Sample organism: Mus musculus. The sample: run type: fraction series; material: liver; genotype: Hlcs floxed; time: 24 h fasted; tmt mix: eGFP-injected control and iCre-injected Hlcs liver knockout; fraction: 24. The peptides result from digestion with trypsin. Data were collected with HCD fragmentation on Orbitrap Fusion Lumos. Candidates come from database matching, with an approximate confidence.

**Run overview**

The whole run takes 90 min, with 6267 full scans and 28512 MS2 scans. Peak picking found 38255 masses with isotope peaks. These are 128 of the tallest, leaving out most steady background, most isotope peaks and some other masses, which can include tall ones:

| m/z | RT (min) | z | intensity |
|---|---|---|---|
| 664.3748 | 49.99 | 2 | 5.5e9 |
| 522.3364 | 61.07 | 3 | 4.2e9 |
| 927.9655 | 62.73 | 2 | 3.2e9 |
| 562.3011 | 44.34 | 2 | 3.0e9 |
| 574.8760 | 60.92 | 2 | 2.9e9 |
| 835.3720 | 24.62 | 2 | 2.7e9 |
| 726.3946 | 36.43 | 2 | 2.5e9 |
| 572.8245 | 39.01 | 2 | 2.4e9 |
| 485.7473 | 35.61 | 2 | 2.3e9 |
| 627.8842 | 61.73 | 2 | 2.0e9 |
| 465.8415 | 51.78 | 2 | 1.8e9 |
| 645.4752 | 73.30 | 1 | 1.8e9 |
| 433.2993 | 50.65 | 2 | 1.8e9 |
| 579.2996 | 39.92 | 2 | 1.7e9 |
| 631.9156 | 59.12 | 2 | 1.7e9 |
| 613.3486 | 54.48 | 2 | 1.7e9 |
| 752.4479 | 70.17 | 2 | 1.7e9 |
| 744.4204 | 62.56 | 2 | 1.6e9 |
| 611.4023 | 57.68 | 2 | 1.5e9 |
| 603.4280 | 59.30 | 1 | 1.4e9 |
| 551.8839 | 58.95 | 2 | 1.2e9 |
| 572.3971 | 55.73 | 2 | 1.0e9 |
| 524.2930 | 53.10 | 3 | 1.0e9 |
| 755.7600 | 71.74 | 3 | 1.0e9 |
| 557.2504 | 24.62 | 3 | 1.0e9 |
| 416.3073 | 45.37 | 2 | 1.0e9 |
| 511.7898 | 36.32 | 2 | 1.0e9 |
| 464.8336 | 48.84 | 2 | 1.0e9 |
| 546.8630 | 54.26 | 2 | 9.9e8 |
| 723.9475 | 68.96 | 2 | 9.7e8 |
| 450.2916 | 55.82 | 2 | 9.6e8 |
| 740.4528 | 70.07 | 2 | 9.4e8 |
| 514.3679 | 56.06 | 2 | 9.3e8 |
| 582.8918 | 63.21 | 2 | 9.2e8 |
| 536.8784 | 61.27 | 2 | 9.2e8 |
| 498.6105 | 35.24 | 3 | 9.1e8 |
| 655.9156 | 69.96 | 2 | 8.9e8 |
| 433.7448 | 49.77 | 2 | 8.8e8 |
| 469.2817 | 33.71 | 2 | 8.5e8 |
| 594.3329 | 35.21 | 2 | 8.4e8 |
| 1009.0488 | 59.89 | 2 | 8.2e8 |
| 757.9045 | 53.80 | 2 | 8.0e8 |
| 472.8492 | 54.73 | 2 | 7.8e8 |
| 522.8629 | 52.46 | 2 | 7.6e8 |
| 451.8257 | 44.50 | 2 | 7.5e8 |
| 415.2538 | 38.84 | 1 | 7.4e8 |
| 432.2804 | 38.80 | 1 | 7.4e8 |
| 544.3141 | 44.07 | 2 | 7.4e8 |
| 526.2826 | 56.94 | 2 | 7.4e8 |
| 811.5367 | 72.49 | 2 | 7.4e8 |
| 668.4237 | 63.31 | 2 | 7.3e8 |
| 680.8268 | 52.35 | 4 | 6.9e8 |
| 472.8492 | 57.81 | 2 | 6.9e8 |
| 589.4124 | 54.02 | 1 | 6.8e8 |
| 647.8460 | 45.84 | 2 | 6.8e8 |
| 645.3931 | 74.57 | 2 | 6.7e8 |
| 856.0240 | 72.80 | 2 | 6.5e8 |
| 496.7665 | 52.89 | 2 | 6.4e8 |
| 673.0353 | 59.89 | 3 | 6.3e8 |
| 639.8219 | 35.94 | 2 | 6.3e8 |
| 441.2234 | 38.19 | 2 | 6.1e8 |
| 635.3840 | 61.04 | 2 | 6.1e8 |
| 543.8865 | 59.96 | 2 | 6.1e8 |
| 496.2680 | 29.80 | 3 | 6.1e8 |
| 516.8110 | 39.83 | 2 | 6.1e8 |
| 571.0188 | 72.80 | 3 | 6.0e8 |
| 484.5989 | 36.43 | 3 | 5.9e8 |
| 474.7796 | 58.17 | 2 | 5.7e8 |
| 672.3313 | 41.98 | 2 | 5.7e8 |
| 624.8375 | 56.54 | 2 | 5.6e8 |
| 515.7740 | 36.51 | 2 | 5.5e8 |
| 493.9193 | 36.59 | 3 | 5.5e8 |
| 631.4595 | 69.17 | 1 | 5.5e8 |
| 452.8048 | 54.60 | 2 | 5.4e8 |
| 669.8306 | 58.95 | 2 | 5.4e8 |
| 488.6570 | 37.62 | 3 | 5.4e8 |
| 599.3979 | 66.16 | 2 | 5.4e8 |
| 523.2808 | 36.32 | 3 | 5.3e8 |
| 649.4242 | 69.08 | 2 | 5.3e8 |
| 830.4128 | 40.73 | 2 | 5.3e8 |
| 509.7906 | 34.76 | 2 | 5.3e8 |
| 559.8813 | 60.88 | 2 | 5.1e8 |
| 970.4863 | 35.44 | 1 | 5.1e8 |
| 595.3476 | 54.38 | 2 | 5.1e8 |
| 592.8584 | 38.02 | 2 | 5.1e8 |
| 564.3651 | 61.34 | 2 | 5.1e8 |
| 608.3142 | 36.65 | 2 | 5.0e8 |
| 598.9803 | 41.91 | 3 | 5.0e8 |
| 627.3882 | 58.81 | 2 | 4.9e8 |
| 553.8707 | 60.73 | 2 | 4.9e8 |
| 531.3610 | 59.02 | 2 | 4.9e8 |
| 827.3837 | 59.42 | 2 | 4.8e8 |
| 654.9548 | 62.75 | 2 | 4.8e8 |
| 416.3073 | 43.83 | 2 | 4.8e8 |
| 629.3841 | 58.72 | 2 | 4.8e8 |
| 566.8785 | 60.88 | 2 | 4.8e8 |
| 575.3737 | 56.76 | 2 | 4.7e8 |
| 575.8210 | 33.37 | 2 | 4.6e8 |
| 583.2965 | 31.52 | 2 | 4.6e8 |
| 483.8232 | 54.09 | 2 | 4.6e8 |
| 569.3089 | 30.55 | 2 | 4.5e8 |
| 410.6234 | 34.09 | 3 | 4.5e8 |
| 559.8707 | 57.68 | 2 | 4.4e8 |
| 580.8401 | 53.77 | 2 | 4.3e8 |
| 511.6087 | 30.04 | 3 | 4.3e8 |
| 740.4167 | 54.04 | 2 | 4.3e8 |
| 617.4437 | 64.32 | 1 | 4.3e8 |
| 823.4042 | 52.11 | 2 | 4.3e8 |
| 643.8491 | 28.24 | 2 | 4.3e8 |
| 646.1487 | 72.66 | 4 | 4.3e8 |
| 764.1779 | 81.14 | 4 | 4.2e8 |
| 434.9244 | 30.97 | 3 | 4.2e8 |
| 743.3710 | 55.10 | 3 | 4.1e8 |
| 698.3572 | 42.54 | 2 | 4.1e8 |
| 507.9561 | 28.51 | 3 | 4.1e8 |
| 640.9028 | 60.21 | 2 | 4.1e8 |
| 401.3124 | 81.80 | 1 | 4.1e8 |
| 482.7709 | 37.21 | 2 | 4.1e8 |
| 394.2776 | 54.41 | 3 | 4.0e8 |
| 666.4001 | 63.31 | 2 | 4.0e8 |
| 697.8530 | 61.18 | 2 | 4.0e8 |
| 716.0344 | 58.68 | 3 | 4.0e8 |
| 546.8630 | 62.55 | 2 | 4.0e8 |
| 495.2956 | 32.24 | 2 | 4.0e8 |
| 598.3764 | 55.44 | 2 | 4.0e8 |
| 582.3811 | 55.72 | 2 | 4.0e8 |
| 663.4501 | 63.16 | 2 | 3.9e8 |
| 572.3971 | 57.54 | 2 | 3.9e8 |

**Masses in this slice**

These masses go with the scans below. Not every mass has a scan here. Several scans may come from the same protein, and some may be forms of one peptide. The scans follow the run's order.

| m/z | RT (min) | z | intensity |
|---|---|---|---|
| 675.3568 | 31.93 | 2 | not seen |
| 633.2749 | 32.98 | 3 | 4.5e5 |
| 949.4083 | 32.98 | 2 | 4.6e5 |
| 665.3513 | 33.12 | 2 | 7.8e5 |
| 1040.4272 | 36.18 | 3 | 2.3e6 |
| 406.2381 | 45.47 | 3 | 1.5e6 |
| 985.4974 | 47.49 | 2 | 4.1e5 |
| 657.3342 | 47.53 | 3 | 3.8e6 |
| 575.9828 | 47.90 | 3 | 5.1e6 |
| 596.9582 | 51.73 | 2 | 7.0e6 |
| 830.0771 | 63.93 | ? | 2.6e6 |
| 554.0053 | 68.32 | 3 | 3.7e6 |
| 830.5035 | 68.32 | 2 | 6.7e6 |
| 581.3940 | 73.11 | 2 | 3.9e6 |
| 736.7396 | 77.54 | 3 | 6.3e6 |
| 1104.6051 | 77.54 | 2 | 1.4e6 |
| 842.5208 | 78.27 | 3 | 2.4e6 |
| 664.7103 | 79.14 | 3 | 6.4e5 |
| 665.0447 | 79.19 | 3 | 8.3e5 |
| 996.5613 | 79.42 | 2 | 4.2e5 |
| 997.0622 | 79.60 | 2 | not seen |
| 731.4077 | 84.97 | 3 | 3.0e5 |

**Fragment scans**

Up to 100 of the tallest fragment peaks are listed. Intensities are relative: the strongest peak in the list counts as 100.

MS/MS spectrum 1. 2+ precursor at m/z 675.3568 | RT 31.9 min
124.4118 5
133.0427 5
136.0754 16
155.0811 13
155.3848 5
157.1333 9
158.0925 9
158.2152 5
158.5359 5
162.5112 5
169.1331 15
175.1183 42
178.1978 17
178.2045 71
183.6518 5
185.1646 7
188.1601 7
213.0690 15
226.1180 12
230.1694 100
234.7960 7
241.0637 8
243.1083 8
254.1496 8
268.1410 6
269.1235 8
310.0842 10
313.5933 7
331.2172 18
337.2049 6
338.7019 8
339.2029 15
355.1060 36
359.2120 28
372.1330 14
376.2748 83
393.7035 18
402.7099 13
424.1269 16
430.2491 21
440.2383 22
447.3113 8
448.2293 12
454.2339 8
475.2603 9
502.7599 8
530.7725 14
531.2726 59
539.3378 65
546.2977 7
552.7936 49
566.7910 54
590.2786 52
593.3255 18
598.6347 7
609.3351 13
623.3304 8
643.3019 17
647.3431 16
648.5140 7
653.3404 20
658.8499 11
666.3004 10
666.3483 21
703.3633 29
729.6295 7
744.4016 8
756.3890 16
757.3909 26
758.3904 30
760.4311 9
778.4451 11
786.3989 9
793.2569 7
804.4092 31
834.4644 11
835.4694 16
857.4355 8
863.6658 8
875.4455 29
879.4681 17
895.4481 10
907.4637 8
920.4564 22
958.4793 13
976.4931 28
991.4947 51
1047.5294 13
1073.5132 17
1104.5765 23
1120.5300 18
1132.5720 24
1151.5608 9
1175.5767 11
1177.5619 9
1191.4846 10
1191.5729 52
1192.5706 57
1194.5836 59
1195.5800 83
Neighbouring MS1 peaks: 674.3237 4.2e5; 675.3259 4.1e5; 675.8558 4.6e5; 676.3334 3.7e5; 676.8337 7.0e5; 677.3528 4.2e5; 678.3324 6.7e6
Candidate: [TMT6plex]-EAC[Carbamidomethyl]LTATAQR
Estimated probability: 0.99
From: DDB1- and CUL4-associated factor 5 (Dcaf5, Q80T85)
Ions assigned: whole tag 230.1694; b3 590.2786; y9 991.4947; y1 175.1183; b5 804.4092; b4 703.3633; b6 875.4455; b7 976.4931; b1 359.2120; y8 920.4564; p-H2O++ 666.3483; b2 430.2491; a1 331.2172; y6 647.3431; b8 1047.5294; b7-H2O 958.4793; y4 475.2603; y1-NH3 158.0925; b5-H2O 786.3989; y7 760.4311; b6-H2O 857.4355; y5 546.2977; immonium C(cam) 133.0427

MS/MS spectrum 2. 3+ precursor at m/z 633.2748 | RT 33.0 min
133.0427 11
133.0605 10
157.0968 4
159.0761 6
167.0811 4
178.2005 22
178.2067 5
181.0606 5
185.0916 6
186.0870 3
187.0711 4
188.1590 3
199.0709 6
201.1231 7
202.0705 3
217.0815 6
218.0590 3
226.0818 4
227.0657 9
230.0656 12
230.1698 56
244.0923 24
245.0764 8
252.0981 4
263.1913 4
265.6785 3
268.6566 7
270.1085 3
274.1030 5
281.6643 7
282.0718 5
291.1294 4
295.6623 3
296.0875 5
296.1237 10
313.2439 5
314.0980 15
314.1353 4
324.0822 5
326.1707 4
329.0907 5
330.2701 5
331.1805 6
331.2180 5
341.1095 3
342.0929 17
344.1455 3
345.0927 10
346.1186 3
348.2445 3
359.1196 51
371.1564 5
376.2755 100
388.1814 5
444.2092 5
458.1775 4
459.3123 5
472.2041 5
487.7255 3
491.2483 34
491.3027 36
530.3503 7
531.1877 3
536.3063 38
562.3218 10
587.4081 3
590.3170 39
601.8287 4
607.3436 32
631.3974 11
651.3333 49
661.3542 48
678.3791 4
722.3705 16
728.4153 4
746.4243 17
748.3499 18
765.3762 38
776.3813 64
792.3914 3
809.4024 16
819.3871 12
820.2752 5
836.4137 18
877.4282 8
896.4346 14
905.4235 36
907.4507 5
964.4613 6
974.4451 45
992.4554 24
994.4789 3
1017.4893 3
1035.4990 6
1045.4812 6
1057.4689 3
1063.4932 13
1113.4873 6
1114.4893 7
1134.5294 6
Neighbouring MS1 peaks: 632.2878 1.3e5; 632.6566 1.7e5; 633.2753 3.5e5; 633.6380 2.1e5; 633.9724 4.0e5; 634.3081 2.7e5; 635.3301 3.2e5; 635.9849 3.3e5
Candidate: DQDLPSEGC[Carbamidomethyl]SSDAC[Carbamidomethyl]K[TMT6plex]
Estimated probability: 0.99
From: DDB1- and CUL4-associated factor 5 (Dcaf5, Q80T85)
Ions assigned: y1 376.2755; whole tag 230.1698; b3 359.1196; y3-NH3 590.3170; y2 536.3063; y3 607.3436; b2 244.0923; b3-NH3 342.0929; y4 722.3705; y5 809.4024; y6 896.4346; immonium C(cam) 133.0427; int PSE-H2O 296.1237; b2-NH3 227.0657; y8 M+1 1114.4893; y2++ 268.6566; y8 1113.4873; b4 472.2041; int SEG 274.1030; a4 444.2092; int PSEG 371.1564; b2-H2O 226.0818; int DLP 326.1707; int PSE 314.1353; y3-NH3++ 295.6623; int PSEGC[Carbamidomethyl] 531.1877; b3-H2O 341.1095

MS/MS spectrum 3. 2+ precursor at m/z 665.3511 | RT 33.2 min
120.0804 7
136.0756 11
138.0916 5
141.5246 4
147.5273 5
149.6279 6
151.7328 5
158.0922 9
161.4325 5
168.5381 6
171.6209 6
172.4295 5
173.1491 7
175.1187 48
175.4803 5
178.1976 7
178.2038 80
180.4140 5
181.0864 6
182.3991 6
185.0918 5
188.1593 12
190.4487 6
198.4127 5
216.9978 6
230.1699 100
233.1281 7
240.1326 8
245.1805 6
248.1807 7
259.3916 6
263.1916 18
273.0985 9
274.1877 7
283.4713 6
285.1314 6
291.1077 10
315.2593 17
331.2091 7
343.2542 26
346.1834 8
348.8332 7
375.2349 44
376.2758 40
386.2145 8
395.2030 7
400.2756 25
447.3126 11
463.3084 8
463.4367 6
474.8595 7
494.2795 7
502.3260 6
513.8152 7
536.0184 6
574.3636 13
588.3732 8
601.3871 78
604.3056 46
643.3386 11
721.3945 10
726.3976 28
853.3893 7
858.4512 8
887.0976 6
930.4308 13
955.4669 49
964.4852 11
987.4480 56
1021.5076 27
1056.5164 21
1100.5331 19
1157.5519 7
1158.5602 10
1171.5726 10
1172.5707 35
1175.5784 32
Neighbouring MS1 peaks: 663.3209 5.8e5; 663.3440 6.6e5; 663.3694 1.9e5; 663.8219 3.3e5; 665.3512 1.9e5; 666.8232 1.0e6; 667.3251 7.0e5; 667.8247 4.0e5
Candidate: [TMT6plex]-LGPNDNDTVR
Estimated probability: 0.99
From: E3 ubiquitin-protein ligase SMURF2 (Smurf2, A2A5Z6)
Ions assigned: whole tag 230.1699; y9 987.4480; b7 955.4669; y1 175.1187; y5 604.3056; y3 375.2349; b5 726.3976; b1 343.2542; b2 400.2756; b8 1056.5164; a1 315.2593; y8 930.4308; y1-NH3 158.0922; y2 274.1877

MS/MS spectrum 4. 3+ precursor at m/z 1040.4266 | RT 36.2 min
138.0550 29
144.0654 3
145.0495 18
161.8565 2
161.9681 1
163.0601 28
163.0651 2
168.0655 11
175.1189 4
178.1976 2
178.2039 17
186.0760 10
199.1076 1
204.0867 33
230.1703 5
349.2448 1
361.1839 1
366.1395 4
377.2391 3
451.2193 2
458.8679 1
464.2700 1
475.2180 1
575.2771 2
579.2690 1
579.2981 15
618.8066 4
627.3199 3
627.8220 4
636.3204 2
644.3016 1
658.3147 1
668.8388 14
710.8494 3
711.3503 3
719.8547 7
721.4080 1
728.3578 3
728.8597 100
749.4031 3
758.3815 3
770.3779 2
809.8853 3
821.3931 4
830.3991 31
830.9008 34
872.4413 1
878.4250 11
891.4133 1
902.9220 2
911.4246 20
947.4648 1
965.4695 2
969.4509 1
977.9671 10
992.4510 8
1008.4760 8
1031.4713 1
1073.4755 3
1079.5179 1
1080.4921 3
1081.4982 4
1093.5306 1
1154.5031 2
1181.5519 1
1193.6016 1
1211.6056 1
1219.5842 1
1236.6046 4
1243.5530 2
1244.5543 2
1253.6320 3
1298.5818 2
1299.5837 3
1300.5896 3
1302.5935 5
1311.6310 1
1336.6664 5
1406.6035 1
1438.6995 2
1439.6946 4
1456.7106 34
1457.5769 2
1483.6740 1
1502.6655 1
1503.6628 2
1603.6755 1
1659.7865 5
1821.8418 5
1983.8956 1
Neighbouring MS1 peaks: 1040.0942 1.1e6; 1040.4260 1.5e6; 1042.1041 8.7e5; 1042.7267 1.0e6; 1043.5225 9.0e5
Candidate: [TMT6plex]-FSDGLESN[Glycan:HexNAc2Hex9]R at M+1
Estimated probability: 0.90
From: Complement C4-B (C4b, P01029) (or a close relative)
Ions assigned: Y1++ 728.8597; Y1 1456.7106; Y2++ M+1 830.9008; ox HexNAc 204.0867; Y2++ 830.3991; ox HexNAc fragment 138.0550; Y3++ 911.4246; b3 579.2981; ox HexNAc-2H2O 168.0655; ox HexNAc-H2O 186.0760; Y4++ 992.4510; Y3 1821.8418; whole tag 230.1703; Y2 1659.7865; ox HexHexNAc 366.1395; y1 175.1189; Y0++ M+1 627.8220; Y0++ 627.3199; Y5++ 1073.4755; Y0 1253.6320; ox HexNAc fragment 144.0654; b1 377.2391; b5 749.4031; b4 636.3204; b7 965.4695; b2 464.2700; b8 1079.5179; Y4 1983.8956; a5 721.4080; y6-NH3 658.3147; b7-H2O 947.4648; a1 349.2448

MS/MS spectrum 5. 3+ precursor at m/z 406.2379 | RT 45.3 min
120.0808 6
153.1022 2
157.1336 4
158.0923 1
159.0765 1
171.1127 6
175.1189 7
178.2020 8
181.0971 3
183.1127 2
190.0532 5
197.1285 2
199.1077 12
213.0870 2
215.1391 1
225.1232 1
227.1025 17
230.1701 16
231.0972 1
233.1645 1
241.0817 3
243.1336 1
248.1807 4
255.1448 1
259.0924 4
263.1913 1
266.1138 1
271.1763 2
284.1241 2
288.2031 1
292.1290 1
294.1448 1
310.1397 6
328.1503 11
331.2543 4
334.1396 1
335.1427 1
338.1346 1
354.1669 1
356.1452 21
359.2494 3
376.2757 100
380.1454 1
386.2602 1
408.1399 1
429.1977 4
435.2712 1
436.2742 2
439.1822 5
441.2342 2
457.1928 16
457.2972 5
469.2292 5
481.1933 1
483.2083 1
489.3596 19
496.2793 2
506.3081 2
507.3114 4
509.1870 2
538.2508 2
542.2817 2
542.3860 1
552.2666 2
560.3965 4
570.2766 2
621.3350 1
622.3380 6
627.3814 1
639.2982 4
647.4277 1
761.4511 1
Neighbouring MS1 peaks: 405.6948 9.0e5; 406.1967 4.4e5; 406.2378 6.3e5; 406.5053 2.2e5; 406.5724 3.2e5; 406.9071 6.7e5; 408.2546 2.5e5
Candidate: TPEELSAIK[TMT6plex]
Estimated probability: 0.99
From: Annexin A5 (Anxa5, P48036)
Ions assigned: y1 376.2757; int PEE 356.1452; y2 489.3596; int PE 227.1025; whole tag 230.1701; b4 457.1928; b2 199.1077; b3 328.1503; b3-H2O 310.1397; a2 171.1127; b4-H2O 439.1822; int PEEL 469.2292; int EE 259.0924; y3 560.3965; a4 429.1977; b6-H2O 639.2982; y1-NH3 359.2494; int EE-H2O 241.0817; b2-H2O 181.0971; a5 542.2817; b5-H2O 552.2666; b5 570.2766; y6-H2O++ 436.2742; int EE-CO 231.0972; y3-H2O 542.3860; int EL-CO 215.1391; int EL-H2O 225.1232; int SA 159.0765; int EL 243.1336; int PEE-H2O 338.1346; y4 647.4277

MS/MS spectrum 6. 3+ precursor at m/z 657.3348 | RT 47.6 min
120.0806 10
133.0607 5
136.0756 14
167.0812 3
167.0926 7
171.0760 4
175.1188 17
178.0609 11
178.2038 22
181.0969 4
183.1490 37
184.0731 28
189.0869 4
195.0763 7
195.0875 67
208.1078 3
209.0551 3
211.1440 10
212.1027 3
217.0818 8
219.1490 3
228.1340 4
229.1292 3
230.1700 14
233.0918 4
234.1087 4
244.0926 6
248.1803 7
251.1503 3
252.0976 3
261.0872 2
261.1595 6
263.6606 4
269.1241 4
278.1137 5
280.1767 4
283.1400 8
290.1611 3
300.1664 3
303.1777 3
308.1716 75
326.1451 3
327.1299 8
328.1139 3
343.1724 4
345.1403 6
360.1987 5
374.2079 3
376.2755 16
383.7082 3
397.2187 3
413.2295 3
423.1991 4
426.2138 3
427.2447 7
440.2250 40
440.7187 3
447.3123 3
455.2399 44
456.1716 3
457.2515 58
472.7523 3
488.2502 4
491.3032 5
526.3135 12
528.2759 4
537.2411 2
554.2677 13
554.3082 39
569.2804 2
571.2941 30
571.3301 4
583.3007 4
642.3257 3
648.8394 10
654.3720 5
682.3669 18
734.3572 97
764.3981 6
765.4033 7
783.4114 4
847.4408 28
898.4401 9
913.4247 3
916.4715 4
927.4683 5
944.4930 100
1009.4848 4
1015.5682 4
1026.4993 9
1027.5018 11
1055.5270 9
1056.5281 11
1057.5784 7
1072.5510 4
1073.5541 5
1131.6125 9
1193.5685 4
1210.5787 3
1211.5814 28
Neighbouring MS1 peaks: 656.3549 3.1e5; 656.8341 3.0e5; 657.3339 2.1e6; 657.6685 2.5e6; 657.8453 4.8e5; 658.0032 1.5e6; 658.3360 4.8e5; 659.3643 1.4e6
Candidate: GHIFVQTDQPIYNPGQR
Estimated probability: 0.99
From: Complement C4-B (C4b, P01029) (or a close relative)
Ions assigned: y8 944.4930; y6 734.3572; b3 308.1716; b2 195.0875; y4 457.2515; b4 455.2399; y4-NH3 440.2250; b5 554.3082; int PI-CO 183.1490; y5 571.2941; y7 847.4408; b6 682.3669; y1 175.1188; immonium Y 136.0756; y5-NH3 554.2677; a5 526.3135; y9-NH3 M+1 1056.5281; b9 M+1 1027.5018; immonium F 120.0806; int PI 211.1440; b9 1026.4993; y9-NH3 1055.5270; b8 898.4401; int TD 217.0818; int QTD-H2O 327.1299; int PGQ 283.1400; b7-H2O 765.4033; a2 167.0926; a4 427.2447; int DQ 244.0926; int IF 261.1595; int QTD 345.1403; int YN 278.1137; y8-NH3 927.4683; a6 654.3720; y3 360.1987; int VQ 228.1340; y9 1072.5510; int NPG 269.1241; y3-NH3 343.1724; int TD-CO 189.0869; b7 783.4114; a3 280.1767; int PIYN 488.2502; y8++ 472.7523; int NP 212.1027; b3-H2O 290.1611; y4++ 229.1292; int PIY 374.2079; b8-H2O++ 440.7187; int PIYNPG 642.3257; int HI 251.1503; y2 303.1777

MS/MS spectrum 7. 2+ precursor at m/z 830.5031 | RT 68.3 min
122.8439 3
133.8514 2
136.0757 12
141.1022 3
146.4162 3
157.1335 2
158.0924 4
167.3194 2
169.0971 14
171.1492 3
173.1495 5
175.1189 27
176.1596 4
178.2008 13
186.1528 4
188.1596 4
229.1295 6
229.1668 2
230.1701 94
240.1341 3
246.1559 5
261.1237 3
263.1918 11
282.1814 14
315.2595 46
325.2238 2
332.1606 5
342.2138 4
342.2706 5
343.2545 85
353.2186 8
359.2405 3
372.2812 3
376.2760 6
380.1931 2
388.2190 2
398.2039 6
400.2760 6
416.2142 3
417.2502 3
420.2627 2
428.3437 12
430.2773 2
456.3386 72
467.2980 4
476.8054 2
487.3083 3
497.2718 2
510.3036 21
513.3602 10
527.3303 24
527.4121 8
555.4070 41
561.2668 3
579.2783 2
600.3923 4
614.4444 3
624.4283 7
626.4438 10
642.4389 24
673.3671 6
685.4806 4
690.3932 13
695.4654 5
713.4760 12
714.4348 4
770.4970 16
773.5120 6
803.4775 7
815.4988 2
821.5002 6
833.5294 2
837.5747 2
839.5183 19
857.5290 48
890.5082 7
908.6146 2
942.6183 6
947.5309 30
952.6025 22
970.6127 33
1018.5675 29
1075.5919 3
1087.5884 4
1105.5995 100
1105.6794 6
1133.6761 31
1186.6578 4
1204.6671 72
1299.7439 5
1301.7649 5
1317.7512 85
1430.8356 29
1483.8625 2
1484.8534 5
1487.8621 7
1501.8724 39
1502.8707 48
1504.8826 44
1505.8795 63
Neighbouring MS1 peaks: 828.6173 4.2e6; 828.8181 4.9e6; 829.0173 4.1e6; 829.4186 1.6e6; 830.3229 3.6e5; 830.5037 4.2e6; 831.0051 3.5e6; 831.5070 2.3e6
Candidate: [TMT6plex]-LLVSAGSLYPAIAR
Estimated probability: 0.99
From: Complement C4-B (C4b, P01029)
Ions assigned: y11 1105.5995; whole tag 230.1701; y13 1317.7512; b1 343.2545; b2 456.3386; y12 1204.6671; b7 857.5290; a1 315.2595; b3 555.4070; b8 970.6127; b9 1133.6761; y9 947.5309; y10 1018.5675; y1 175.1189; b4 642.4389; y5 527.3303; b8-H2O 952.6025; y5-NH3 510.3036; b7-H2O 839.5183; b6 770.4970; int PA 169.0971; int PAI 282.1814; y6 690.3932; a2 428.3437; b5 713.4760; immonium Y 136.0757; a3 527.4121; int PAIA 353.2186; y7 803.4775; y8 890.5082; b4-H2O 624.4283; y6-NH3 673.3671; a9 1105.6794; p-H2O++ 821.5002; y2-NH3 229.1295; a8 942.6183; b11 1301.7649; y2 246.1559; int YPA 332.1606; b5-H2O 695.4654; y13-H2O 1299.7439; y3-NH3 342.2138; y1-NH3 158.0924; y12-H2O 1186.6578; a5 685.4806; y11-H2O 1087.5884; a4 614.4444; int PA-CO 141.1022; y3 359.2405; int YP 261.1237; y4 430.2773

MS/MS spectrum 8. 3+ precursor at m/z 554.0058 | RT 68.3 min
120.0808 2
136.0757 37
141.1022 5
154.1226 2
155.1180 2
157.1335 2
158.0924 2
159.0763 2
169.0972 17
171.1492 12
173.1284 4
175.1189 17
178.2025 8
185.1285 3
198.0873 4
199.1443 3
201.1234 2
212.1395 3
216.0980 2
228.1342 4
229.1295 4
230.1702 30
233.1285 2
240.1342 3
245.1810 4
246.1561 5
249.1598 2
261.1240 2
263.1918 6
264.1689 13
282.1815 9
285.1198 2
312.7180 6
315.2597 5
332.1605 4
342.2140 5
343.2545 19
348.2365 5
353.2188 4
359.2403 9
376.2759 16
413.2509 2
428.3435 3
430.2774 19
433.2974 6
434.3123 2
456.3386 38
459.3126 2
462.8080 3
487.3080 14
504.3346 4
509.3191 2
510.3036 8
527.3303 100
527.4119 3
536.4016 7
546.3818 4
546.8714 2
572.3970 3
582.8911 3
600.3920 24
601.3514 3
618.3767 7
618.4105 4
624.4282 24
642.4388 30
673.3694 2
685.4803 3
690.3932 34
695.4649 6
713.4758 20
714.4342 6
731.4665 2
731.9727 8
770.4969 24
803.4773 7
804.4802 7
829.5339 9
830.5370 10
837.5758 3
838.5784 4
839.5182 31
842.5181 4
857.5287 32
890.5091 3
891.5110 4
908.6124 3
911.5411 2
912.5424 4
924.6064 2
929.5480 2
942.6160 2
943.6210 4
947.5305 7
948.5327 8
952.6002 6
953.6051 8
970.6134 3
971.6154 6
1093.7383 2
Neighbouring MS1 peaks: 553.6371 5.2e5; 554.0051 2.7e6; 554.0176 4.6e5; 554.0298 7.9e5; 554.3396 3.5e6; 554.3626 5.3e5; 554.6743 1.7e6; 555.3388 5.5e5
The same neutral mass as scan 7, in a different charge state and at about the same time. Recurring here: scan 7's y2, y3, y4, y5, y6, y7, y8 and y9.
Candidate: [TMT6plex]-LLVSAGSLYPAIAR
Estimated probability: 0.99
From: Complement C4-B (C4b, P01029)
Ions assigned: y5 527.3303; b2 456.3386; immonium Y 136.0757; y6 690.3932; b7 857.5287; b7-H2O 839.5182; b4 642.4388; whole tag 230.1702; b4-H2O 624.4282; b6 770.4969; b5 713.4758; b1 343.2545; y4 430.2774; y1 175.1189; int PA 169.0972; y5++ 264.1689; int PAI 282.1815; a7 829.5339; y3 359.2403; y9 M+1 948.5327; y5-NH3 510.3036; y9 947.5305; y7 803.4773; b5-H2O 695.4649; b8-H2O 952.6002; int PA-CO 141.1022; a1 315.2597; y2 246.1561; y3-NH3 342.2140; y2-NH3 229.1295; int SL-CO 173.1284; int PAIA 353.2188; int YPA 332.1605; int SAG-H2O 198.0873; y8 890.5091; b8 970.6134; a5 685.4803; a3 527.4119; a2 428.3435; int AI 185.1285; int AI-CO 157.1335; y1-NH3 158.0924; y6-NH3 673.3694; a8 942.6160; int YP-CO 233.1285; int SAG 216.0980; int SA 159.0763; int YP 261.1240; y4-NH3 413.2509; int SL 201.1234

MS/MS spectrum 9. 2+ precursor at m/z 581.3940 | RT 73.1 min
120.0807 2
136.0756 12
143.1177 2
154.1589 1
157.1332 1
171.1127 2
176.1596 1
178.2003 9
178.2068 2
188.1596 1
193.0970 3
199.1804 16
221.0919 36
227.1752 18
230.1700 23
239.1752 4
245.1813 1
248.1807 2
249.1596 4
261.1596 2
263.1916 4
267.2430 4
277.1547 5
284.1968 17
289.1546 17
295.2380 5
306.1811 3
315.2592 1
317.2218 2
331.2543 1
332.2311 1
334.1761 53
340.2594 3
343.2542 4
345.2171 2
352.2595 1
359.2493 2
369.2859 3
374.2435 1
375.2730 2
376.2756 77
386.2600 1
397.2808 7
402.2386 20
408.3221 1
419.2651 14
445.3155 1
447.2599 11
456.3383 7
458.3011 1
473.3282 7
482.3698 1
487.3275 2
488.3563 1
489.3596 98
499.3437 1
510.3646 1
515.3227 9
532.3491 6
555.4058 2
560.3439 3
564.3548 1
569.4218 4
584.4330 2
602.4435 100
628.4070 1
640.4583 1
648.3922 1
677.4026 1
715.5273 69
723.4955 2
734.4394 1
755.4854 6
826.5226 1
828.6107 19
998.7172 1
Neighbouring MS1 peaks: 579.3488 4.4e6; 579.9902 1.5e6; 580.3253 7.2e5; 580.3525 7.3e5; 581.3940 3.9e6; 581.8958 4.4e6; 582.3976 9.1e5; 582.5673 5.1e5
Candidate: YGLLLLLK[TMT6plex]
Estimated probability: 0.99
From: Cytochrome P450 2C70 (Cyp2c70, Q91W64) (or a close relative)
Ions assigned: y3 602.4435; y2 489.3596; y1 376.2756; y4 715.5273; b3 334.1761; b2 221.0919; whole tag 230.1700; y5 828.6107; int LL 227.1752; int GLL 284.1968; int LL-CO 199.1804; a4 419.2651; immonium Y 136.0756; b4 447.2599; int GLLL 397.2808; a5 532.3491; int LLL 340.2594; b5 560.3439; a3 306.1811; a2 193.0970; int GL 171.1127; y3-H2O 584.4330; y1-NH3 359.2493; int GL-CO 143.1177; y7 998.7172

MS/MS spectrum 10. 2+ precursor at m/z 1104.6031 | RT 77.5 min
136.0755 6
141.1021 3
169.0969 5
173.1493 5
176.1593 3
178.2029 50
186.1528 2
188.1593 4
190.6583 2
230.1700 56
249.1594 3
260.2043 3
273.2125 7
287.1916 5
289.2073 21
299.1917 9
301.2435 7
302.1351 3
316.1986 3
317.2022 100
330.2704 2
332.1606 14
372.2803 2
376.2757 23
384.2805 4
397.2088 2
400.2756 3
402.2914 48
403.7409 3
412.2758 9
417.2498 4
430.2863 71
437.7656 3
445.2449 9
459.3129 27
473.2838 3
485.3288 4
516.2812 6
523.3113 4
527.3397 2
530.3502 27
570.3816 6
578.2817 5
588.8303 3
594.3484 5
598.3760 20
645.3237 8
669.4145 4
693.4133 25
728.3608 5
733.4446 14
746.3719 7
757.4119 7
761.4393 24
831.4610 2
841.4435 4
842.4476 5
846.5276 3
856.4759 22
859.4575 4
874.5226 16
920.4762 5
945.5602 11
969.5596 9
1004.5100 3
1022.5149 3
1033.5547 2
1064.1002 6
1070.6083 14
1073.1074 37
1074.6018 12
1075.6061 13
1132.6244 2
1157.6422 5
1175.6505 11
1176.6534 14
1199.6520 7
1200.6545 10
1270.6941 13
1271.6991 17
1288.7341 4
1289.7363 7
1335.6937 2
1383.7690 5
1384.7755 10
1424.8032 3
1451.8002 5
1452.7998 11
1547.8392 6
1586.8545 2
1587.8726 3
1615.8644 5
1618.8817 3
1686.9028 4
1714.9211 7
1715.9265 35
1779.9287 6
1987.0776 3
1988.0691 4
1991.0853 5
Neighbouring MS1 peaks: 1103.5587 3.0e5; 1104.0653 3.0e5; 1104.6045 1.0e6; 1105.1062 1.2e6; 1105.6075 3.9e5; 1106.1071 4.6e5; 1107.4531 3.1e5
Candidate: [TMT6plex]-SIPAYLAETLYYAM[Oxidation]K[TMT6plex]
Estimated probability: 0.99
From: Annexin A5 (Anxa5, P48036)
Ions assigned: b1 317.2022; b2 430.2863; whole tag 230.1700; a2 402.2914; y2-CH4SO 459.3129; y3-CH4SO 530.3502; y4-CH4SO 693.4133; b5 761.4393; y1 376.2757; y5-CH4SO 856.4759; a1 289.2073; b4 598.3760; y9-CH4SO M+1 1271.6991; b6 874.5226; y7-CH4SO 1070.6083; int PAY 332.1606; a5 733.4446; b9 M+1 1176.6534; b8 M+1 1075.6061; y9-CH4SO 1270.6941; b8 1074.6018; b7 945.5602; b9 1175.6505; y8-CH4SO M+1 1200.6545; y6-CH4SO 969.5596; int IPAY 445.2449; b2-H2O 412.2758; int PAYLAE 645.3237; y13-CH4SO 1714.9211; y4 757.4119; y8-CH4SO 1199.6520; int PAYLA 516.2812; a4 570.3816; immonium Y 136.0755; y3 594.3484; y10-CH4SO 1383.7690; b11 1451.8002; b9-H2O 1157.6422; y5 920.4762; y12++ 841.4435; b10 1288.7341; y2 523.3113; a6 846.5276; int AET 302.1351; y6 1033.5547; b3 527.3397

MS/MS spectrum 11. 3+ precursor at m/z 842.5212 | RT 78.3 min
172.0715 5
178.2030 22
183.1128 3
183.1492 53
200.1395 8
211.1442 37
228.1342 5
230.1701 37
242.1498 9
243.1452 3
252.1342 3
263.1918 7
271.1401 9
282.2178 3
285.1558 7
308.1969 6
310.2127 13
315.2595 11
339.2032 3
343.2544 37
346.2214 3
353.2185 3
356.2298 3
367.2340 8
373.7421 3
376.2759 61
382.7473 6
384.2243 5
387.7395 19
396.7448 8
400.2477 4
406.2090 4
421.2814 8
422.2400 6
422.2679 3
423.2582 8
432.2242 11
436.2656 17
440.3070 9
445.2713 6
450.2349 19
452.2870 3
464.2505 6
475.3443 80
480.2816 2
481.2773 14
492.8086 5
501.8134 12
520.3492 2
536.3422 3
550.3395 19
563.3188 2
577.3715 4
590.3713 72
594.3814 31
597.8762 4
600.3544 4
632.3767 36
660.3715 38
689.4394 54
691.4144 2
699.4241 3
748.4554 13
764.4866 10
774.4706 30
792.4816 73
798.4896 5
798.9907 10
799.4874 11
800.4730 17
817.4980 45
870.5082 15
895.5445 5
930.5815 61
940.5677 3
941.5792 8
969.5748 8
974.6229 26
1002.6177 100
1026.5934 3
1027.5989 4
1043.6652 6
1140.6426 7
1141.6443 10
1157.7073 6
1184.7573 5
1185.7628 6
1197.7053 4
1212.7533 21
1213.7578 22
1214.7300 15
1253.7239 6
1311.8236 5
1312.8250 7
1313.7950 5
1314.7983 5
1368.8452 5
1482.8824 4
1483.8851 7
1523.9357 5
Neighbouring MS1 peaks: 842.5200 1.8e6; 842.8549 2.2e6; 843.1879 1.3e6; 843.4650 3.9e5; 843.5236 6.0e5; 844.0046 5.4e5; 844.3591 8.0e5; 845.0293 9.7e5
Candidate: [TMT6plex]-LPPGPTPLPIVGNILQVDVK[TMT6plex]
Estimated probability: 0.99
From: Cytochrome P450 2C70 (Cyp2c70, Q91W64)
Ions assigned: b8 1002.6177; y2 475.3443; b6 792.4816; y3 590.3713; y6 930.5815; y1 376.2759; y4 689.4394; int PL-CO 183.1492; y5 817.4980; b1 343.2544; whole tag 230.1701; int PL 211.1442; b4 594.3814; b6-H2O 774.4706; a8 974.6229; b10 M+1 1213.7578; b10 1212.7533; int PPGPT 450.2349; y5-NH3 800.4730; y9 1214.7300; int PIVGN 481.2773; int PIV 310.2127; y5-H2O 799.4874; a1 315.2595; a6 764.4866; int LQ 242.1498; b2 440.3070; int VGN 271.1401; int PIVG 367.2340; int NI-CO 200.1395; int PLPI 421.2814; b13 M+1 1483.8851; b11 M+1 1312.8250; int GNI 285.1558; a10 M+1 1185.7628; y8 1157.7073; y7 1043.6652; int PLP 308.1969; a10 1184.7573; int IVGN 384.2243; y10 M+1 1314.7983; b11 1311.8236; y10 1313.7950; y12 1523.9357; int NI 228.1342; b12 1368.8452; int GN 172.0715; b13 1482.8824; y9-NH3 1197.7053; y5-H2O++ 400.2477; int PLPIVG 577.3715; int PPG 252.1342; int PGPTPL 563.3188; int PLPIV 520.3492

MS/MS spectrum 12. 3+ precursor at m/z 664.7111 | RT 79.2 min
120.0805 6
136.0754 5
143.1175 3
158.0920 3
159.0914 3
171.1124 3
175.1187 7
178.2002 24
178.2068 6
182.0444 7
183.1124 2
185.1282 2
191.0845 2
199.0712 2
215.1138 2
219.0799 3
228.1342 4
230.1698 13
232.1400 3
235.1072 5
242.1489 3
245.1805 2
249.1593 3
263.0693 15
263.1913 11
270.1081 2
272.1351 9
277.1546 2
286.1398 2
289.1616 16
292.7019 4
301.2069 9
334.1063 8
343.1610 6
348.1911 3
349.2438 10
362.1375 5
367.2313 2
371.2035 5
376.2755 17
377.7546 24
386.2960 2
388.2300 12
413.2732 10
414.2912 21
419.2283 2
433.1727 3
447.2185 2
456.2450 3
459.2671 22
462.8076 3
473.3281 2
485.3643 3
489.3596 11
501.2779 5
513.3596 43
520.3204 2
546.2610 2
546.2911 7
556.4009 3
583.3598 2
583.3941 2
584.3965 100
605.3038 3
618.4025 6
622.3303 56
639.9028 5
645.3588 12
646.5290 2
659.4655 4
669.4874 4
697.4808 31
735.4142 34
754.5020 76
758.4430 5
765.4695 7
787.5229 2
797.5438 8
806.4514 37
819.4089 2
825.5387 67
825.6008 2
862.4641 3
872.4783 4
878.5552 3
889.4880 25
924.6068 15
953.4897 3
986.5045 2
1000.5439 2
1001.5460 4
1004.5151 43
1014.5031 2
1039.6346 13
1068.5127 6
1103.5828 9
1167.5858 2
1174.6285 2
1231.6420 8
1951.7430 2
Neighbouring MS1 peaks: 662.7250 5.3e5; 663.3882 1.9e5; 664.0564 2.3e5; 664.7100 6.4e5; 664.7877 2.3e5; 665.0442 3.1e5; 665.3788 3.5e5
Candidate: [TMT6plex]-ALVALGAVDM[Oxidation]ALYAVGGR
Estimated probability: 0.99
From: Complement C4-B (C4b, P01029)
Ions assigned: b4 584.3965; b6 754.5020; b7 825.5387; y6 622.3303; y10-CH4SO 1004.5151; b3 513.3596; y8 806.4514; y7 735.4142; b5 697.4808; y9-CH4SO 889.4880; y5 459.2671; b2 414.2912; y3 289.1616; int DM[Oxidation] 263.0693; b8 924.6068; whole tag 230.1698; b9 1039.6346; y4 388.2300; y3-NH3 272.1351; b1 301.2069; y11-CH4SO 1103.5828; int DM[Oxidation]A 334.1063; a7 797.5438; y13-CH4SO 1231.6420; y1 175.1187; y10 1068.5127; int GAVD 343.1610; int VDM[Oxidation] 362.1375; immonium Y 136.0754; y4-NH3 371.2035; int YA 235.1072; a5 669.4874; int GAV 228.1342; a3 485.3643; y1-NH3 158.0920; y9 953.4897; int ALG 242.1489; int VA 171.1124; int ALY 348.1911; int VA-CO 143.1175; int LY-CO 249.1593; a4 556.4009; int AVDM[Oxidation] 433.1727; int M[Oxidation]A 219.0799; y6-NH3 605.3038; y2 232.1400; y11 1167.5858; y12-CH4SO 1174.6285; int AVD 286.1398; int LY 277.1546; a2 386.2960; int M[Oxidation]A-CO 191.0845; y2-NH3 215.1138; int ALYA 419.2283; int AL 185.1282

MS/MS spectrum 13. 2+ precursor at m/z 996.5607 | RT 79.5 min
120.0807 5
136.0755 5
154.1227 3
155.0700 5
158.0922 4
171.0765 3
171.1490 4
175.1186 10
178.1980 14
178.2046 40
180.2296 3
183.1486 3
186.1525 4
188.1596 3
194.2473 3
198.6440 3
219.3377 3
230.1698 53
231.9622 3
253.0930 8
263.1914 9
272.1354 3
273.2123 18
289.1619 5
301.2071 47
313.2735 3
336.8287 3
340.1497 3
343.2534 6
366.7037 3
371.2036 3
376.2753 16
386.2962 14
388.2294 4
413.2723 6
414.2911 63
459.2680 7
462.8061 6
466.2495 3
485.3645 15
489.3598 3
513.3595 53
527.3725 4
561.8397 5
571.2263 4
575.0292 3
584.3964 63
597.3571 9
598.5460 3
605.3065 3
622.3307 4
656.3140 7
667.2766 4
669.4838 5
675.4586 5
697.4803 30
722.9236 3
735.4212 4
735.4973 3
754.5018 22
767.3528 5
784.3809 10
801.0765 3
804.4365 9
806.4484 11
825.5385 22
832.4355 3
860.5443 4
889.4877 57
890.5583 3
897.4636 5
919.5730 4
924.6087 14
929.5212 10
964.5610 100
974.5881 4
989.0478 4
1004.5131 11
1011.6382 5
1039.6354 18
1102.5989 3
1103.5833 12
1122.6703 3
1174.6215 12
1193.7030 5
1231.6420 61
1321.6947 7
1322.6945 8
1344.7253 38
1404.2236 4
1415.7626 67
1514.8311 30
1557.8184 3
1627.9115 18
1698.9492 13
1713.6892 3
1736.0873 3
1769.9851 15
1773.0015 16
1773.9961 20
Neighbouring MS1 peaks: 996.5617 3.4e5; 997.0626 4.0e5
The same neutral mass as scan 12, in a different charge state and at about the same time. Shared peaks include that scan's b9, y1, y3, y4, y5, y6, y7 and y8.
Candidate: [TMT6plex]-ALVALGAVDM[Oxidation]ALYAVGGR
Estimated probability: 0.99
From: Complement C4-B (C4b, P01029)
Ions assigned: p-CH4SO++ 964.5610; y15-CH4SO 1415.7626; b4 584.3964; b2 414.2911; y13-CH4SO 1231.6420; y9-CH4SO 889.4877; b3 513.3595; whole tag 230.1698; b1 301.2071; y14-CH4SO 1344.7253; y16-CH4SO 1514.8311; b5 697.4803; b7 825.5385; b6 754.5018; y17-CH4SO 1627.9115; a1 273.2123; b9 1039.6354; a3 485.3645; b8 924.6087; a2 386.2962; y11-CH4SO 1103.5833; y12-CH4SO 1174.6215; y8 806.4484; y10-CH4SO 1004.5131; y1 175.1186; y5 459.2680; a5 669.4838; a9 1011.6382; y3 289.1619; immonium Y 136.0755; b11-CH4SO 1193.7030; y6 622.3307; y4 388.2294; y7 735.4212; y1-NH3 158.0922; b10-CH4SO 1122.6703; y3-NH3 272.1354; y6-NH3 605.3065; y4-NH3 371.2036
Probably co-isolated: [TMT6plex]-ILAGLYNPGDGHIDPYSLTMALAAGAR (3+), giving b3 527.3725; b6 860.5443; b7 974.5881; y13 1321.6947

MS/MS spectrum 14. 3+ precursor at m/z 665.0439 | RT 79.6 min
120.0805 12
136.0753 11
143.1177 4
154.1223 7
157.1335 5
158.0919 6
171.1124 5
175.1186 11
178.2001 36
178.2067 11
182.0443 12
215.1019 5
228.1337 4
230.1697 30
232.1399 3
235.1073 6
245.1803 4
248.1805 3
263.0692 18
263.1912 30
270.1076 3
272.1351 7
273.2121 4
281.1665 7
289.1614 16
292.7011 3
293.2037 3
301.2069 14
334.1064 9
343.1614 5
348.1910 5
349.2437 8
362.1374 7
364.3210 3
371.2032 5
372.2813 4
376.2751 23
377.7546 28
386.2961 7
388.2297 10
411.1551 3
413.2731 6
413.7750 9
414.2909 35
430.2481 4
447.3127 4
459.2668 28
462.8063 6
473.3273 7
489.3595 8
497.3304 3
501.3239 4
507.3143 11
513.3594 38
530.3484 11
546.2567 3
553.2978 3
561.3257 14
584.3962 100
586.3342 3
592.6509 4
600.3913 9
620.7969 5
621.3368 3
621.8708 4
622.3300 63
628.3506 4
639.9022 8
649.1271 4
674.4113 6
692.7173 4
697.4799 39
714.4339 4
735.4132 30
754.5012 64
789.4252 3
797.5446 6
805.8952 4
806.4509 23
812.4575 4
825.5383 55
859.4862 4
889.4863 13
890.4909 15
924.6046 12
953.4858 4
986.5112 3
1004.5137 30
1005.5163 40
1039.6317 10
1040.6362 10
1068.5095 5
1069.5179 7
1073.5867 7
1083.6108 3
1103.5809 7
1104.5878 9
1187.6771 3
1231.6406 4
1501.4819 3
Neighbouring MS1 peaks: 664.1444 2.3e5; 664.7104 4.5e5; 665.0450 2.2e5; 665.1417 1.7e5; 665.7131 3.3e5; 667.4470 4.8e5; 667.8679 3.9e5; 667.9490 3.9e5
Candidate: [TMT6plex]-ALVALGAVDM[Oxidation]ALYAVGGR at M+1
Estimated probability: 0.99
From: Complement C4-B (C4b, P01029)
Ions assigned: b4 584.3962; b6 754.5012; y6 622.3300; b7 825.5383; y10-CH4SO M+1 1005.5163; b5 697.4799; b3 513.3594; b2 414.2909; y7 735.4132; y10-CH4SO 1004.5137; whole tag 230.1697; y5 459.2668; y8 806.4509; int DM[Oxidation] 263.0692; y3 289.1614; y9-CH4SO M+1 890.4909; b1 301.2069; y9-CH4SO 889.4863; b8 924.6046; immonium Y 136.0753; y1 175.1186; b9 M+1 1040.6362; b9 1039.6317; y4 388.2297; y11-CH4SO M+1 1104.5878; int DM[Oxidation]A 334.1064; y11-CH4SO 1103.5809; int VDM[Oxidation] 362.1374; y3-NH3 272.1351; y10 M+1 1069.5179; a2 386.2961; y1-NH3 158.0919; int YA 235.1073; a7 797.5446; int GAVD 343.1614; int VD 215.1019; int VA 171.1124; int ALY 348.1910; y4-NH3 371.2032; y10 1068.5095; int GAV 228.1337; y13-CH4SO 1231.6406; a1 273.2121; y9 953.4858; int VA-CO 143.1177; y8-NH3 789.4252; y2 232.1399

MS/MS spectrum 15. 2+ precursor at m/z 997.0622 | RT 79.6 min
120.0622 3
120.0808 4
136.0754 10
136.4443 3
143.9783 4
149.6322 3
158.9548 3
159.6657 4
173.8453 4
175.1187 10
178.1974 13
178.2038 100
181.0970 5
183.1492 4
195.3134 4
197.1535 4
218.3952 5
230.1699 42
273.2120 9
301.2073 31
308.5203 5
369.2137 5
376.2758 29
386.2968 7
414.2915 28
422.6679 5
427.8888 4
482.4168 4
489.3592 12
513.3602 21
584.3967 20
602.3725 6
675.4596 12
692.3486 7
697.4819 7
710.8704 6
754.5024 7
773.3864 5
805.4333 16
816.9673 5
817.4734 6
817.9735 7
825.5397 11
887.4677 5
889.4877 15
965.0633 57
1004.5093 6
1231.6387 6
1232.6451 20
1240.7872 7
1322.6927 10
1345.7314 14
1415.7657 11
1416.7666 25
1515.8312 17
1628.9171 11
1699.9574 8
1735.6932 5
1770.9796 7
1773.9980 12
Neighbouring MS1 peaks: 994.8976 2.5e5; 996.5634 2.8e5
Candidate: [TMT6plex]-ALVALGAVDM[Oxidation]ALYAVGGR at M+1
Estimated probability: 0.85
Also possible: none of these (prob. 0.15)
From: Complement C4-B (C4b, P01029)
Ions assigned: whole tag 230.1699; b1 301.2073; b2 414.2915; y15-CH4SO M+1 1416.7666; b3 513.3602; b4 584.3967; y13-CH4SO M+1 1232.6451; b13-H2O 1515.8312; y9-CH4SO 889.4877; y15-CH4SO 1415.7657; b7 825.5397; y1 175.1187; immonium Y 136.0754; a1 273.2120; b5 697.4819; a2 386.2968; b6 754.5024; y10-CH4SO 1004.5093; y13-CH4SO 1231.6387

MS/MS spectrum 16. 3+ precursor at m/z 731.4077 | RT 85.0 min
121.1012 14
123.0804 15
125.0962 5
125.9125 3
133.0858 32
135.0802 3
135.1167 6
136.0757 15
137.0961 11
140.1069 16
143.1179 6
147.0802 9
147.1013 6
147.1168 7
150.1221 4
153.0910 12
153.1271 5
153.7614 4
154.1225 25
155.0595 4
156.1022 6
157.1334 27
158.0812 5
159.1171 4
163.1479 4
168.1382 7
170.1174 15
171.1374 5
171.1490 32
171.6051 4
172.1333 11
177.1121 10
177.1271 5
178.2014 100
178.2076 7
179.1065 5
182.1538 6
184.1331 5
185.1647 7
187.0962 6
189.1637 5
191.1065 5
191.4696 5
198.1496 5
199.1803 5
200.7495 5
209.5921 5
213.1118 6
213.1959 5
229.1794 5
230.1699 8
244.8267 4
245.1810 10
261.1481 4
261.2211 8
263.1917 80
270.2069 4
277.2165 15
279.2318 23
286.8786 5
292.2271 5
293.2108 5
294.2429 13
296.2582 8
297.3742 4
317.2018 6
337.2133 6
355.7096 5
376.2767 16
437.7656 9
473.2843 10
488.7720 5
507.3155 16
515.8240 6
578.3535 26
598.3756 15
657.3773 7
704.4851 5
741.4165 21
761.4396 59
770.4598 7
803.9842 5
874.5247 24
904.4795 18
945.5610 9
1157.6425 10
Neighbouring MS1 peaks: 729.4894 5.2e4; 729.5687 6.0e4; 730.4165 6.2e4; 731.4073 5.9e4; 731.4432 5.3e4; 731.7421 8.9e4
Against scan 10, the neutral mass is about 15.99 Da lighter. Recurring here: scan 10's b1, b4, b5, b6, b7 and y1. Moved by the same mass: that scan's y2 to 507.3155, y3 to 578.3535, y4 to 741.4165, y5 to 904.4795.
Candidate: [TMT6plex]-SIPAYLAETLYYAMK[TMT6plex]
Estimated probability: 0.99
From: Annexin A5 (Anxa5, P48036)
Ions assigned: b5 761.4396; y3 578.3535; b6 874.5247; y4 741.4165; y5 904.4795; y2 507.3155; y1 376.2767; immonium Y 136.0757; b4 598.3756; b9-H2O 1157.6425; b7 945.5610; whole tag 230.1699; b1 317.2018

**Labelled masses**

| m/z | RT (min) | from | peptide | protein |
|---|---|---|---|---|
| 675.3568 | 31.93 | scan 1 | [TMT6plex]-EAC[Carbamidomethyl]LTATAQR | Dcaf5 |
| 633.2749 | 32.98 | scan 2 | DQDLPSEGC[Carbamidomethyl]SSDAC[Carbamidomethyl]K[TMT6plex] | Dcaf5 |
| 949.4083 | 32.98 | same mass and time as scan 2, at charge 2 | DQDLPSEGC[Carbamidomethyl]SSDAC[Carbamidomethyl]K[TMT6plex] | Dcaf5 |
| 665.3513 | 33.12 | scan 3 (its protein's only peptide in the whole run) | [TMT6plex]-LGPNDNDTVR | Smurf2 (rests on one peptide) |
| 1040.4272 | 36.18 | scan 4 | [TMT6plex]-FSDGLESN[Glycan:HexNAc2Hex9]R at M+1 | C4b (or a close relative) |
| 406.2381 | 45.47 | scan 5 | TPEELSAIK[TMT6plex] | Anxa5 |
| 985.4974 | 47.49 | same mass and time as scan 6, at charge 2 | GHIFVQTDQPIYNPGQR | C4b (or a close relative) |
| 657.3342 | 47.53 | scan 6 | GHIFVQTDQPIYNPGQR | C4b (or a close relative) |
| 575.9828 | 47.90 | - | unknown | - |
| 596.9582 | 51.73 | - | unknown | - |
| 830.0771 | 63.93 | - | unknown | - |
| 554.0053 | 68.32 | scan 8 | [TMT6plex]-LLVSAGSLYPAIAR | C4b |
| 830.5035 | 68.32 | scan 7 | [TMT6plex]-LLVSAGSLYPAIAR | C4b |
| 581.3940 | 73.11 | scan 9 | YGLLLLLK[TMT6plex] | Cyp2c70 (or a close relative) |
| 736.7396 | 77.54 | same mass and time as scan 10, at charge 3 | [TMT6plex]-SIPAYLAETLYYAM[Oxidation]K[TMT6plex] | Anxa5 |
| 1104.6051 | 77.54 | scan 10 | [TMT6plex]-SIPAYLAETLYYAM[Oxidation]K[TMT6plex] | Anxa5 |
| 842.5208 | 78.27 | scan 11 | [TMT6plex]-LPPGPTPLPIVGNILQVDVK[TMT6plex] | Cyp2c70 |
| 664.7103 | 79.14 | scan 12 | [TMT6plex]-ALVALGAVDM[Oxidation]ALYAVGGR | C4b |
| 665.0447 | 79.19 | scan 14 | [TMT6plex]-ALVALGAVDM[Oxidation]ALYAVGGR at M+1 | C4b |
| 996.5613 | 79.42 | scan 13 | [TMT6plex]-ALVALGAVDM[Oxidation]ALYAVGGR | C4b |
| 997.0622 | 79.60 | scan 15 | [TMT6plex]-ALVALGAVDM[Oxidation]ALYAVGGR at M+1 | C4b |
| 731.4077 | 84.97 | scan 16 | [TMT6plex]-SIPAYLAETLYYAMK[TMT6plex] | Anxa5 |

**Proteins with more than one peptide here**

- Scans 1 and 2: 2 peptides of DDB1- and CUL4-associated factor 5 (Dcaf5, Q80T85). These scans cover residues 709-733 of its 946 residues.
- Scans 4, 6, 7, 8, 12, 13, 14 and 15: 4 peptides of Complement C4-B (C4b, P01029). These scans cover residues 137-153, 217-225, 443-456 and 595-612 of its 1738 residues. 2 of the peptides could also come from a close relative.
- Scans 5, 10 and 16: 2 peptides of Annexin A5 (Anxa5, P48036). These scans cover residues 116-124 and 244-258 of its 319 residues.
- Scans 9 and 11: 2 peptides of Cytochrome P450 2C70 (Cyp2c70, Q91W64). These scans cover residues 29-48 and 307-314 of its 489 residues. 1 of the peptides could also come from a close relative.